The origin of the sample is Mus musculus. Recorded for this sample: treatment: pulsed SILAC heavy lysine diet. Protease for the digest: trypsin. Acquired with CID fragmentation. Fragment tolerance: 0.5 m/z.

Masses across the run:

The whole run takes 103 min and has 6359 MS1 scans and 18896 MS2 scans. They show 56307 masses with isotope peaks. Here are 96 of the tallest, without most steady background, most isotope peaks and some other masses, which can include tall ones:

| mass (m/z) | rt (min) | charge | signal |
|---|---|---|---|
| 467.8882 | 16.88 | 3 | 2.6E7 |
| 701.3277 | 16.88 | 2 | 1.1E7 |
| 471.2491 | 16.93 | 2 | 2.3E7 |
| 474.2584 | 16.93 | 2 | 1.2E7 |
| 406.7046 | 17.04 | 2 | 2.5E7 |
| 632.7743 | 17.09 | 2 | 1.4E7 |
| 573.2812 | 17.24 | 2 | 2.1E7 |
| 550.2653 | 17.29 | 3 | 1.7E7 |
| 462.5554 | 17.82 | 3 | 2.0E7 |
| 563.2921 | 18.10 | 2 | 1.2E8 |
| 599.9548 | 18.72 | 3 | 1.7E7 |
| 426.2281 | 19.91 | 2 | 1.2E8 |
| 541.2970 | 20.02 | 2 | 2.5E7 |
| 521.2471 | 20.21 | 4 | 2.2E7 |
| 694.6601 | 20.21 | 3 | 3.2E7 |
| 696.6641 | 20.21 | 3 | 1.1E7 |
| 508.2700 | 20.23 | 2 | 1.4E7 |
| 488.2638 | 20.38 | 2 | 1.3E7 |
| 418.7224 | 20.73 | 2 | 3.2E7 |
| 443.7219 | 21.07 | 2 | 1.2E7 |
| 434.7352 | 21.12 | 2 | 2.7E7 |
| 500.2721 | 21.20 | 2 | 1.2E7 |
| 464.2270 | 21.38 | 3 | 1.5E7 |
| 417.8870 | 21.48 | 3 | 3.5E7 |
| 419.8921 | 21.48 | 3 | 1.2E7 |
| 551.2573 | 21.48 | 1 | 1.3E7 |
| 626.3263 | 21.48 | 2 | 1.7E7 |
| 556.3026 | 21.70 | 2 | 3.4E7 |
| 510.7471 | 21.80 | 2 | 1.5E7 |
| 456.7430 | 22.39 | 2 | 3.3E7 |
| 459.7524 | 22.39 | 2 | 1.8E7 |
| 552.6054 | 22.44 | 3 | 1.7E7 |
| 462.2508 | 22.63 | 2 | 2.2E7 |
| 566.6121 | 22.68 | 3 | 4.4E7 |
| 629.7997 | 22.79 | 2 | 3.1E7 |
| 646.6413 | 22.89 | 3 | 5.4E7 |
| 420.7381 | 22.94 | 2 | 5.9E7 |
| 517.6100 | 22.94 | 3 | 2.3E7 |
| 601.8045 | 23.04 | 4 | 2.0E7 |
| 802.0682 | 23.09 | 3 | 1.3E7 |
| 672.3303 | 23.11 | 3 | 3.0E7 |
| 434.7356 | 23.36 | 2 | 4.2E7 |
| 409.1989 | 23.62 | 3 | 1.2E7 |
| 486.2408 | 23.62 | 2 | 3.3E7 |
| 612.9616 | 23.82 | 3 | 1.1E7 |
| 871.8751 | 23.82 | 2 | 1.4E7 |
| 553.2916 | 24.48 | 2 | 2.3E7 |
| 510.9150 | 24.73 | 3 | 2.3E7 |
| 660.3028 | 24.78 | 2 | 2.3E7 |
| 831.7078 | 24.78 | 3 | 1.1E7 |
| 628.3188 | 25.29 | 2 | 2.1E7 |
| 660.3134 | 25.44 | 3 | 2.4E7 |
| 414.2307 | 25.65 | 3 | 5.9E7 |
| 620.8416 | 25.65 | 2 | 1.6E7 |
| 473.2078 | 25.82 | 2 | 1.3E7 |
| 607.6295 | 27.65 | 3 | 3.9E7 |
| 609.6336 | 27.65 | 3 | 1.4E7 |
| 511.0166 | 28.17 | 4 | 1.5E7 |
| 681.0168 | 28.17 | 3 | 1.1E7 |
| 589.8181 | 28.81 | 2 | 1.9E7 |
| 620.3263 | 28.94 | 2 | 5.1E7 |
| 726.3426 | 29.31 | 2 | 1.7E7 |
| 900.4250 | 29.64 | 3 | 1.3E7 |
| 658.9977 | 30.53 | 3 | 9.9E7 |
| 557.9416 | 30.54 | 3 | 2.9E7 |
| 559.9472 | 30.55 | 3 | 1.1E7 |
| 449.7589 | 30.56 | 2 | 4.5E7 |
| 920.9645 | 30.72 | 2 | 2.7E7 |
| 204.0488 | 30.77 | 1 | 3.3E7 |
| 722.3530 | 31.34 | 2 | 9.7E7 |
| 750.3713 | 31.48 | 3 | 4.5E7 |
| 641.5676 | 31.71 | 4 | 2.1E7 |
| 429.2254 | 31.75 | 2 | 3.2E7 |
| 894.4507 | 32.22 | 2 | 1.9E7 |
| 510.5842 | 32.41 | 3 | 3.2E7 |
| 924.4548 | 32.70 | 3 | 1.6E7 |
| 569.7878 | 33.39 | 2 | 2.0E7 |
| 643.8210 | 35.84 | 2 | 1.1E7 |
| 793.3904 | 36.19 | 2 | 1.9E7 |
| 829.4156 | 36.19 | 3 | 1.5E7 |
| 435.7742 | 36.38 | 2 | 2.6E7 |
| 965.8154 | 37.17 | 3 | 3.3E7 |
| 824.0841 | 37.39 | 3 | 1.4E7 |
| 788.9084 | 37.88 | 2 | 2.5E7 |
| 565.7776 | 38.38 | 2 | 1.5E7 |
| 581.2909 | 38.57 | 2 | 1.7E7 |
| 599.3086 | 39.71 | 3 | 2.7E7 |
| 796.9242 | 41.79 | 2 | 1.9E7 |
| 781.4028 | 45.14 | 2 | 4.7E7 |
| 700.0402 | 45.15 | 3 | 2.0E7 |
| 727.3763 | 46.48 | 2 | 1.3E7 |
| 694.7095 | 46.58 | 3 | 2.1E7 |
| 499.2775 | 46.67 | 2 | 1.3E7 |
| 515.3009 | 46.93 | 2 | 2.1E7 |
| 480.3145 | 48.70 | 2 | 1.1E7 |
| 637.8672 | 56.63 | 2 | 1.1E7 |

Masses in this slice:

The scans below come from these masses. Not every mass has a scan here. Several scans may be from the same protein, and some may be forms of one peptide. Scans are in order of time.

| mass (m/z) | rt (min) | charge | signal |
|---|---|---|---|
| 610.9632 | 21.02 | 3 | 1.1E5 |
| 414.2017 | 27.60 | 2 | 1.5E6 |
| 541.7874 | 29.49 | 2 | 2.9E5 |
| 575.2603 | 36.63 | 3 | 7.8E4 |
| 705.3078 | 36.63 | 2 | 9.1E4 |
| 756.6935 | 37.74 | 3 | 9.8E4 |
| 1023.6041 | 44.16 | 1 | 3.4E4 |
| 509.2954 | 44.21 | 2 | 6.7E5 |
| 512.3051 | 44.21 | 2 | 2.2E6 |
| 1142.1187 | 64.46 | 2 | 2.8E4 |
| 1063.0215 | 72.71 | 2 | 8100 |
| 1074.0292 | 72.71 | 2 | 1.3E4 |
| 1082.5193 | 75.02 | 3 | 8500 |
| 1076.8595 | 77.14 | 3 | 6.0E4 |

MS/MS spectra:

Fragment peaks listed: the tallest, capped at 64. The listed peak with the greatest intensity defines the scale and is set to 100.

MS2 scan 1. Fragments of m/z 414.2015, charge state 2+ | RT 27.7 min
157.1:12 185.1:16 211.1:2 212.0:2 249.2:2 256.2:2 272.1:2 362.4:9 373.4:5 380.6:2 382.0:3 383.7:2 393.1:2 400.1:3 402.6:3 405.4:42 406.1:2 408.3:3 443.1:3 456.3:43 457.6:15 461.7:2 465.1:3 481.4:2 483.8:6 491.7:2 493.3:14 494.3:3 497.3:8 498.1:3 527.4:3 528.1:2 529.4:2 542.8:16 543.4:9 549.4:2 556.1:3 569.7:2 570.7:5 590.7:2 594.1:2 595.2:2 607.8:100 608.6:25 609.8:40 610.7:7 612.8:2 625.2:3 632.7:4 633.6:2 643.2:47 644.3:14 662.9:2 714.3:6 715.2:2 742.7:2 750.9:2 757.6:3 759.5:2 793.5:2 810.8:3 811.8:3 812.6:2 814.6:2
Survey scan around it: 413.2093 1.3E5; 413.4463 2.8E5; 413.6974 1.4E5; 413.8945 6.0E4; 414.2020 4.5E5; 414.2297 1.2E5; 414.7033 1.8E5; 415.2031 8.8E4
Interpreted peaks:
393.1 y3 +MDK
556.1 y4 +Y
643.2 y5 +S
714.3 y6 +A
185.1 b2 +LA
272.1 b3 +S
625.2 y5-H2O
157.1 a2
405.4 parent-H2O^2
644.3 y5+i
715.2 y6+i
Best hit: LASYMDK
Estimated probability: 90%

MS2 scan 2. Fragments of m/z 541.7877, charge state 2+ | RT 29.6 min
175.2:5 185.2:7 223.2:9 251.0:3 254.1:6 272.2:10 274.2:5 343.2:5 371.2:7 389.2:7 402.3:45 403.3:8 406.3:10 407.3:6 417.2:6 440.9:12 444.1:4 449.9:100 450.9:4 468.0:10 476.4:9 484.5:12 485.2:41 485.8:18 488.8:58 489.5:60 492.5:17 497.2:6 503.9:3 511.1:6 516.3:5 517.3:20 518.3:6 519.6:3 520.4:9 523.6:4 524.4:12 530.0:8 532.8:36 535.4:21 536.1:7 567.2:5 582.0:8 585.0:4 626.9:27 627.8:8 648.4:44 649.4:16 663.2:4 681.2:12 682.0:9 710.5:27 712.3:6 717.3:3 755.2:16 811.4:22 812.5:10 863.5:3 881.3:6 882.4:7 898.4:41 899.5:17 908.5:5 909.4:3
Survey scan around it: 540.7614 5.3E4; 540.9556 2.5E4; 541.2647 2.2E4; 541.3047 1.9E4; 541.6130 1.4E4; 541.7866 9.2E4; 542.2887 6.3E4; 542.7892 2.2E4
Against scan 1, this peptide measures about 255.17 Da heavier. The peaks in common include scan 1's b2 and b3. Shifted by that mass: scan 1's y3 to 648.4 (y5 here), y4 to 811.4 (y6 here), y5 to 898.4 (y7 here).
Interpreted peaks:
175.2 y1 +R
274.2 y2 +V
402.3 y3 +K
517.3 y4 +D
648.4 y5 +M
811.4 y6 +Y
406.3 y6^2
898.4 y7 +S
449.9 y7^2
485.2 y8^2 +A
185.2 b2 +LA
272.2 b3 +S
681.2 b6 +YMD
908.5 b8 +KV
881.3 y7-NH3
476.4 y8-H2O^2
254.1 b3-H2O
417.2 b4-H2O
663.2 b6-H2O
532.8 parent-H2O^2
403.3 y3+i
518.3 y4+i
649.4 y5+i
812.5 y6+i
899.5 y7+i
909.4 b8+i
Best hit: LASYMDKVR
Estimated probability: 99%

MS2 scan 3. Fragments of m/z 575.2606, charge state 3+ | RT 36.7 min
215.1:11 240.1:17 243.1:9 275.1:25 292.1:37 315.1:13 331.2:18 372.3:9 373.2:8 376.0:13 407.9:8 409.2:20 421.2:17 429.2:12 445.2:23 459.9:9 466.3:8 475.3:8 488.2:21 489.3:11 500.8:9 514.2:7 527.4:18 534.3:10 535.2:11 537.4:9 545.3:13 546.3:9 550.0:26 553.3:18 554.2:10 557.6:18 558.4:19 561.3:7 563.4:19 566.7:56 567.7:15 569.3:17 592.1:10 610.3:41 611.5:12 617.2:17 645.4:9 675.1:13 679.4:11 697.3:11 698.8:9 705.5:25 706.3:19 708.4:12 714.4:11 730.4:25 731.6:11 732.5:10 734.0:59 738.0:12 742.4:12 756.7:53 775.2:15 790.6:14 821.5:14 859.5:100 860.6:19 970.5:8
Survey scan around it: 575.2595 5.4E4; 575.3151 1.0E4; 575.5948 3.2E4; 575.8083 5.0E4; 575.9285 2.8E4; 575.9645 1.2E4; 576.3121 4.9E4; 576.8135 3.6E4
Interpreted peaks:
409.2 y3 +FSR
553.3 y5 +GS
610.3 y6 +G
697.3 y7 +S
566.7 y12^2
705.5 y15^2 +GGY
734.0 y16^2 +G
790.6 y17^2 +L
315.1 b4
429.2 b6 +GG
775.2 b18^2
535.2 y5-H2O
240.1 b3-H2O
679.4 b8 or y7-H2O
Best hit: GSLGGGYSSGGFSGGSFSR
Estimated probability: 99%

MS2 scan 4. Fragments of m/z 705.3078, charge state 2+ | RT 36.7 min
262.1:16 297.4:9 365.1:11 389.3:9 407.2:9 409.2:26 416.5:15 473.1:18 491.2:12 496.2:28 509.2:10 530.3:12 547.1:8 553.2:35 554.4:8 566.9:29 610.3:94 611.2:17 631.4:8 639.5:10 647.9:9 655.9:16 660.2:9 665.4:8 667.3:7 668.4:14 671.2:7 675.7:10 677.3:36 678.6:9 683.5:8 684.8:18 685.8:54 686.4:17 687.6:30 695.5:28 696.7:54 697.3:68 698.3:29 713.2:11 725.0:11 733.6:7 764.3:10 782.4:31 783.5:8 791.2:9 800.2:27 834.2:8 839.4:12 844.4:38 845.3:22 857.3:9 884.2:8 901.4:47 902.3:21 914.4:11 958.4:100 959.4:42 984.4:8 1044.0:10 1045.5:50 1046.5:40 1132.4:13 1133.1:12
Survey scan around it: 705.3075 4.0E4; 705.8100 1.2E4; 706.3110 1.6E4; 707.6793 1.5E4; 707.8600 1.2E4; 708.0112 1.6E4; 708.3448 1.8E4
Compared with scan 3, the neutral mass is about 314.16 Da lighter. The two peak together, so the shorter may have broken off the longer in the ion source. The peaks in common include scan 3's y3, y5, y6, y7 and y12^2.
Interpreted peaks:
262.1 y2 +SR
409.2 y3 +F
496.2 y4 +S
553.2 y5 +G
610.3 y6 +G
697.3 y7 +S
844.4 y8 +F
901.4 y9 +G
958.4 y10 +G
1045.5 y11 +S
1132.4 y12 +S
566.9 y12^2
365.1 b4
509.2 b6 +SG
713.2 b8 +GF
800.2 b9 +S
857.3 b10 +G
914.4 b11 +G
884.2 y9-NH3
491.2 b6-H2O
782.4 b9-H2O
839.4 b10-H2O
984.4 b12-NH3
696.7 parent-H2O^2
554.4 y5+i
611.2 y6+i
698.3 y7+i
783.5 b9-H2O+i
845.3 y8+i
902.3 y9+i
959.4 y10+i
1046.5 y11+i
Best hit: GGYSSGGFSGGSFSR
Estimated probability: 99%

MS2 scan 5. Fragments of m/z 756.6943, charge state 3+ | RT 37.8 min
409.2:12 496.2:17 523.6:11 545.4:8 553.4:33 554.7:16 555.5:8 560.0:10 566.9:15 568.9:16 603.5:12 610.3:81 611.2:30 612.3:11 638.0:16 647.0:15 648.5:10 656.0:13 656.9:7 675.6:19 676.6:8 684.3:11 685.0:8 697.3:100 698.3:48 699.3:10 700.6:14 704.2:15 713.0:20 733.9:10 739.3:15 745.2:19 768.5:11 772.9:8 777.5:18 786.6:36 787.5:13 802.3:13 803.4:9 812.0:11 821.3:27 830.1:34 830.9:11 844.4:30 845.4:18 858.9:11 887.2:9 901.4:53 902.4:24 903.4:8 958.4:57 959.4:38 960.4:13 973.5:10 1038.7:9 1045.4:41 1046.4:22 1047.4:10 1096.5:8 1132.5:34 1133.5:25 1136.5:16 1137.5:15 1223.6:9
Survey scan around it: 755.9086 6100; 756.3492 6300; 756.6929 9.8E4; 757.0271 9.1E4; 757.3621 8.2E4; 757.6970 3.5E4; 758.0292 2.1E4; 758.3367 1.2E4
Relative to scan 3, the neutral mass is about 544.30 Da heavier. Shared peaks include scan 3's y3, y5, y6, y7, y12^2 and y16^2. Moved by the same mass: that scan's b6 to 973.5 (b11 here).
Interpreted peaks:
409.2 y3 +FSR
496.2 y4 +S
553.4 y5 +G
610.3 y6 +G
697.3 y7 +S
844.4 y8 +F
901.4 y9 +G
958.4 y10 +G
1045.4 y11 +S
1132.5 y12 +S
566.9 y12^2
648.5 y13^2 +Y
733.9 y16^2 +GGG
545.4 b5
802.3 b8 +GSL
973.5 b11 +GGG
1136.5 b12 +Y
568.9 b12^2
1223.6 b13 +S
656.0 b14^2 +S
684.3 b15^2 +G
713.0 b16^2 +G
786.6 b17^2 +F
830.1 b18^2 +S
858.9 b19^2 +G
887.2 b20^2 +G
603.5 b13-H2O^2
777.5 b17-H2O^2
611.2 y6+i
698.3 y7+i
845.4 y8+i
902.4 y9+i
959.4 y10+i
1046.4 y11+i
1133.5 y12+i
Best hit: VSSTR[Methyl]GSLGGGYSSGGFSGGSFSR
Estimated probability: 80%

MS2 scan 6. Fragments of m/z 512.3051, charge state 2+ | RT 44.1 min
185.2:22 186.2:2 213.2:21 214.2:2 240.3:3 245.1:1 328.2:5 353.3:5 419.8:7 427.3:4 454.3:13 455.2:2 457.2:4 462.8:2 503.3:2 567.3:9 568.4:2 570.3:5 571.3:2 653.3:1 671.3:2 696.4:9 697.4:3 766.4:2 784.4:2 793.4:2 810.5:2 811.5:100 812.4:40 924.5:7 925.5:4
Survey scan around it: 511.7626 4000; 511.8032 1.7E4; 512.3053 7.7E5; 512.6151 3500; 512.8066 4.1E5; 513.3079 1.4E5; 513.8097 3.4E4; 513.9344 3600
Interpreted peaks:
240.3 y2 +SK[Label:13C(6)]
353.3 y3 +L
454.3 y4 +T
567.3 y5 +L
696.4 y6 +E
811.5 y7 +D
924.5 y8 +L
462.8 y8^2
213.2 b2 +VL
328.2 b3 +D
457.2 b4 +E
570.3 b5 +L
671.3 b6 +T
784.4 b7 +L
793.4 y7-H2O
766.4 b7-H2O
185.2 a2
503.3 parent-H2O^2
455.2 y4+i
568.4 y5+i
571.3 b5+i
697.4 y6+i
812.4 y7+i
925.5 y8+i
Best hit: VLDELTLSK[Label:13C(6)]
Estimated probability: 99%

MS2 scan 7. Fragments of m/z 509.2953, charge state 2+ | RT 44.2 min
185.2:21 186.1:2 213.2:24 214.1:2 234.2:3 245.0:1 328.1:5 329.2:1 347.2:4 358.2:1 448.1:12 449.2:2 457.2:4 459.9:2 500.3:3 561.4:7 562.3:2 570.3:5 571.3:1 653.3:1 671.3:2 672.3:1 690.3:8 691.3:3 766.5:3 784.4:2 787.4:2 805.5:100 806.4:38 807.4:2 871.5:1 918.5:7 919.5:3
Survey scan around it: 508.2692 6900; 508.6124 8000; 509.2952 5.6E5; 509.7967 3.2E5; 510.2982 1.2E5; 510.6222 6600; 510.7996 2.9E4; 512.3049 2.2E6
Compared with scan 6, the neutral mass is about 6.02 Da lighter. The peaks in common include that scan's b2, b3, b4, b5, b6 and b7. Moved by the same mass: that scan's y2 to 234.2, y3 to 347.2, y4 to 448.1, y5 to 561.4, y6 to 690.3.
Interpreted peaks:
234.2 y2 +SK
347.2 y3 +L
448.1 y4 +T
561.4 y5 +L
690.3 y6 +E
805.5 y7 +D
918.5 y8 +L
213.2 b2 +VL
328.1 b3 +D
457.2 b4 +E
570.3 b5 +L
671.3 b6 +T
784.4 b7 +L
871.5 b8 +S
787.4 y7-H2O
653.3 b6-H2O
766.5 b7-H2O
185.2 a2
500.3 parent-H2O^2
449.2 y4+i
562.3 y5+i
571.3 b5+i
691.3 y6+i
806.4 y7+i
919.5 y8+i
Best hit: VLDELTLSK
Estimated probability: 99%

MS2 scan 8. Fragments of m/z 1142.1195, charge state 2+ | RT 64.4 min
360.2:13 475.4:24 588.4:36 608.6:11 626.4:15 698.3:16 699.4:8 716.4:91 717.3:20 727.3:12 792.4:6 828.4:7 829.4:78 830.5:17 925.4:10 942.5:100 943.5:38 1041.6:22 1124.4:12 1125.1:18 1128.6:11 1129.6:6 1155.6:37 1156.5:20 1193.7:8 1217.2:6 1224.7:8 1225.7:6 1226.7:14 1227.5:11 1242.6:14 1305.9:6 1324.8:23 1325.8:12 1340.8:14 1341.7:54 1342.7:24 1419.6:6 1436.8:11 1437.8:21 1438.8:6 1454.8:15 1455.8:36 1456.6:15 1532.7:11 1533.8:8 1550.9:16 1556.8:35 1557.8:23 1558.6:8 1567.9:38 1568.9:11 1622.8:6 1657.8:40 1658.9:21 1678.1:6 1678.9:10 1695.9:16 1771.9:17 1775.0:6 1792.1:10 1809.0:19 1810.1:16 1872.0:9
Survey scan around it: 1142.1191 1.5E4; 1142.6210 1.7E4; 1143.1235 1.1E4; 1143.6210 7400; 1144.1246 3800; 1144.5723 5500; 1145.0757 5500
Interpreted peaks:
360.2 y3 +NAR
475.4 y4 +D
588.4 y5 +I
716.4 y6 +Q
829.4 y7 +L
942.5 y8 +L
1041.6 y9 +V
1155.6 y10 +N
1226.7 y11 +A
1340.8 y12 +N
1455.8 y13 +D
1556.8 y14 +T
1657.8 y15 +T
1872.0 y17 +TL
626.4 b6
828.4 b8 +TT
1128.6 b11 +DNA
1242.6 b12 +N
1341.7 b13 +V
1454.8 b14 +L
1567.9 b15 +L
1695.9 b16 +Q
1809.0 b17 +I
698.3 y6-H2O
1436.8 b14-H2O
1550.9 b15-NH3
1678.1 b16-H2O
1678.9 b16-NH3
1792.1 b17-NH3
1437.8 b14-NH3 or y13-H2O
717.3 y6+i
830.5 y7+i
1129.6 b11+i
1156.5 y10+i
1227.5 y11+i
1342.7 b13+i
1456.6 y13+i
1557.8 y14+i
1568.9 b15+i
1658.9 y15+i
1810.1 b17+i
Best hit: GQILTLTTDNANVLLQIDNAR
Estimated probability: 99%

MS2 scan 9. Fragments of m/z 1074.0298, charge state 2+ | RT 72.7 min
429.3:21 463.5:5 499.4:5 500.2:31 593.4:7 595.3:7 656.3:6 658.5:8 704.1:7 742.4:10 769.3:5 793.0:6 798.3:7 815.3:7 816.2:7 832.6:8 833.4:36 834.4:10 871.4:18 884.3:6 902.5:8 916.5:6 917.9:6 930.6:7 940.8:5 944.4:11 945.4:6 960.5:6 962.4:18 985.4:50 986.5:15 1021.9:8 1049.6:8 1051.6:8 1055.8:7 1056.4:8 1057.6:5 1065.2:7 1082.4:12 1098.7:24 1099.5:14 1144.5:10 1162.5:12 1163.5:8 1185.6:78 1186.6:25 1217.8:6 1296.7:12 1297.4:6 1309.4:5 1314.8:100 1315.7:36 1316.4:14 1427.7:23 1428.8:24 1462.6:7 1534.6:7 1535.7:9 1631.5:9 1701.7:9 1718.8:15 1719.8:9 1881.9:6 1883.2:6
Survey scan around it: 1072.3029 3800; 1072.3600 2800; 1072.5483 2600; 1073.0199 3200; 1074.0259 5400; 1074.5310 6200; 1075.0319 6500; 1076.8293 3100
Interpreted peaks:
429.3 y3 +YLK[Label:13C(6)]
500.2 y4 +A
742.4 y6 +EL
871.4 y7 +E
985.4 y8 +N
1098.7 y9 +L
1185.6 y10 +S
593.4 y10^2
1314.8 y11 +E
1427.7 y12 +I
916.5 y15^2 +EM[Oxidation]Q
833.4 b7
962.4 b8 +E
1049.6 b9 +S
1162.5 b10 +L
1534.6 b13 +NEE
1718.8 b15 +LA
1881.9 b16 +Y
595.3 y5-H2O
1296.7 y11-H2O
815.3 b7-H2O
816.2 b7-NH3
944.4 b8-H2O
1144.5 b10-H2O
1701.7 b15-NH3
1065.2 parent-H2O^2
834.4 b7+i
986.5 y8+i
1099.5 y9+i
1163.5 b10+i
1186.6 y10+i
1315.7 y11+i
1428.8 y12+i
1719.8 b15+i
Best hit: SDLEM[Oxidation]QIESLNEELAYLK[Label:13C(6)]
Estimated probability: 99%

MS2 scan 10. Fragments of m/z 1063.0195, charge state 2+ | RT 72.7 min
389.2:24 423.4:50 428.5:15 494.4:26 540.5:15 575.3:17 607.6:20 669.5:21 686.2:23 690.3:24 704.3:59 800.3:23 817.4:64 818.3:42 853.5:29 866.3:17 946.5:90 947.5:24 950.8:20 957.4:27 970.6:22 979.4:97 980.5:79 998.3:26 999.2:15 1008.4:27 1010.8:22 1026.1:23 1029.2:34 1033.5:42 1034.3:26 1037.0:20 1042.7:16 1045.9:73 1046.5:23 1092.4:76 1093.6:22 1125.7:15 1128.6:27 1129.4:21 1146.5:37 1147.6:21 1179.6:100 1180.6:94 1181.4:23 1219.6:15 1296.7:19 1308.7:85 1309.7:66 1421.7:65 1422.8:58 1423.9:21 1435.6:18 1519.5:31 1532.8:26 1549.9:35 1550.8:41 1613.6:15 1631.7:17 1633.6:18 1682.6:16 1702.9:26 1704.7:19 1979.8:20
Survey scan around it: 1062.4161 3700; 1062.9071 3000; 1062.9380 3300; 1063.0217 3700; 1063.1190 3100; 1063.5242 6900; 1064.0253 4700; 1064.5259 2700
Interpreted peaks:
423.4 y3 +YLK
494.4 y4 +A
979.4 y8
1092.4 y9 +L
1179.6 y10 +S
1308.7 y11 +E
1421.7 y12 +I
1549.9 y13 +Q
704.3 b6
817.4 b7 +I
946.5 b8 +E
1033.5 b9 +S
1146.5 b10 +L
1631.7 b14
1702.9 b15 +A
1532.8 y13-NH3
686.2 b6-H2O
800.3 b7-NH3
1128.6 b10-H2O
818.3 b7+i
947.5 b8+i
1034.3 b9+i
1129.4 b10-H2O+i
1147.6 b10+i
1180.6 y10+i
1309.7 y11+i
1422.8 y12+i
1550.8 y13+i
Best hit: SDLEMQIESLNEELAYLK
Estimated probability: 99%

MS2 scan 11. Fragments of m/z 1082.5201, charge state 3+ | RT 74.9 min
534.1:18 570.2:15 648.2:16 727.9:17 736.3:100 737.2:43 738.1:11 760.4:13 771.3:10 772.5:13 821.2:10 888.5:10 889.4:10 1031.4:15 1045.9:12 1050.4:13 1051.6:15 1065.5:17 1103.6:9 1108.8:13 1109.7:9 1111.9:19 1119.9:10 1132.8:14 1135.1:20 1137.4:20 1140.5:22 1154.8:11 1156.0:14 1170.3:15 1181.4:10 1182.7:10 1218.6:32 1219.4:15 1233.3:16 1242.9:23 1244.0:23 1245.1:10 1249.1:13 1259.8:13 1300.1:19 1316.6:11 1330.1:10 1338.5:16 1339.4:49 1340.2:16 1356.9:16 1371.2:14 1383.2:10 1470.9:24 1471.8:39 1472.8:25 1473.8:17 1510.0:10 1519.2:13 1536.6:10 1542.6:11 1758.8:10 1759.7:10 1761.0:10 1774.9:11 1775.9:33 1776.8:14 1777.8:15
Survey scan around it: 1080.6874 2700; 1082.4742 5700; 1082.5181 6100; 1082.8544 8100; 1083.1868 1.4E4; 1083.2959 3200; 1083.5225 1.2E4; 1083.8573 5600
Interpreted peaks:
534.1 y4
760.4 y6 +LL
1103.6 y9 +LTQ[Deamidated]
1218.6 y10 +D
1471.8 y13 +PGV
736.3 y13^2
1542.6 y14 +A
1338.5 y25^2
570.2 b5
1774.9 b17
1300.1 b25^2
1356.9 b26^2 +L
1470.9 b28^2 +NN
1536.6 b29^2 +M
1219.4 y10+i
1472.8 y13+i
Best hit: DLQNVSTGDVNVEM[Oxidation]NAAPGVDLTQ[Deamidated]LLNNMR
Estimated probability: 80%

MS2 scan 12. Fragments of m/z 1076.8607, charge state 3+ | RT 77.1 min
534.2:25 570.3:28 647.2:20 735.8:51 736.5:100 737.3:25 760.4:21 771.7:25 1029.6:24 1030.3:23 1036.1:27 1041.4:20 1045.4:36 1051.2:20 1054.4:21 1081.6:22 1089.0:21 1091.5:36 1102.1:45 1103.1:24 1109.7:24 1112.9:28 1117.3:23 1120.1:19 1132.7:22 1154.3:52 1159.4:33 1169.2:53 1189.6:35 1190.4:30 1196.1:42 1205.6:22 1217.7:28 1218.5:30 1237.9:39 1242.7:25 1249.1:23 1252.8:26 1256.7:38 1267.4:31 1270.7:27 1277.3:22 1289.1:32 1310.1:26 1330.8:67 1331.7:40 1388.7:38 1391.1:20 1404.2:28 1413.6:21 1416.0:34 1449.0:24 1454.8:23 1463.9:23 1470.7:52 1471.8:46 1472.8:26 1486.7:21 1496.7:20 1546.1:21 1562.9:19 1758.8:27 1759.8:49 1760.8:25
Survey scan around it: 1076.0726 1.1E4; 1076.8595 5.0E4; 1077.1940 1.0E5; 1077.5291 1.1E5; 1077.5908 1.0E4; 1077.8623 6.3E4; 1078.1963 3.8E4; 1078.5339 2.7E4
Interpreted peaks:
534.2 y4
647.2 y5 +L
760.4 y6 +L
1217.7 y10
1470.7 y13 +PGV
735.8 y13^2
771.7 y14^2 +A
570.3 b5
1029.6 b10
1242.7 b12 +NV
1758.8 b17
1471.8 y13+i
Best hit: DLQNVSTGDVNVEMNAAPGVDLTQLLNNMR
Estimated probability: 90%

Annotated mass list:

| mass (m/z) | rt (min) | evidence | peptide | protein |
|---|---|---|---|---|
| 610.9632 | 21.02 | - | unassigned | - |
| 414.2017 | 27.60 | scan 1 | LASYMDK | Krt10 (or a close relative) |
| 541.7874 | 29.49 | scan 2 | LASYMDKVR | Krt10 (or a close relative) |
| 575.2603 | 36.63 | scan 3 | GSLGGGYSSGGFSGGSFSR | Krt10 (or a close relative) |
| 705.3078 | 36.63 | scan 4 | GGYSSGGFSGGSFSR | Krt10 (or a close relative) |
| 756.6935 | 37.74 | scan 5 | VSSTR[Methyl]GSLGGGYSSGGFSGGSFSR (uncertain) | Krt10 (or a close relative), if the peptide is right |
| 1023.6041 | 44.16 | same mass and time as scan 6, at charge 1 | VLDELTLSK[Label:13C(6)] | Krt10 (or a close relative) |
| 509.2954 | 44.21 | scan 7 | VLDELTLSK | Krt10 (or a close relative) |
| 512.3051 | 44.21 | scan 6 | VLDELTLSK[Label:13C(6)] | Krt10 (or a close relative) |
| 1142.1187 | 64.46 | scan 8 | GQILTLTTDNANVLLQIDNAR | Krt10 (or a close relative) |
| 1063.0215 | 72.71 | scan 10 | SDLEMQIESLNEELAYLK | Krt10 (or a close relative) |
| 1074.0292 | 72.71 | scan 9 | SDLEM[Oxidation]QIESLNEELAYLK[Label:13C(6)] | Krt10 (or a close relative) |
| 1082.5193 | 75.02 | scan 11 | DLQNVSTGDVNVEM[Oxidation]NAAPGVDLTQ[Deamidated]LLNNMR (uncertain) | Krt10 (or a close relative), if the peptide is right |
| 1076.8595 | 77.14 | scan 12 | DLQNVSTGDVNVEMNAAPGVDLTQLLNNMR | Krt10 (or a close relative) |

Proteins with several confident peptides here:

- Scans 1, 2, 3, 4, 6, 7, 8, 9, 10 and 12: 8 peptides of Keratin, type I cytoskeletal 10 (Krt10, P02535). These scans cover residues 33-51, 155-163, 206-226, 256-282 and 291-320 of its 570 residues. Scans 5 and 11 may belong here too.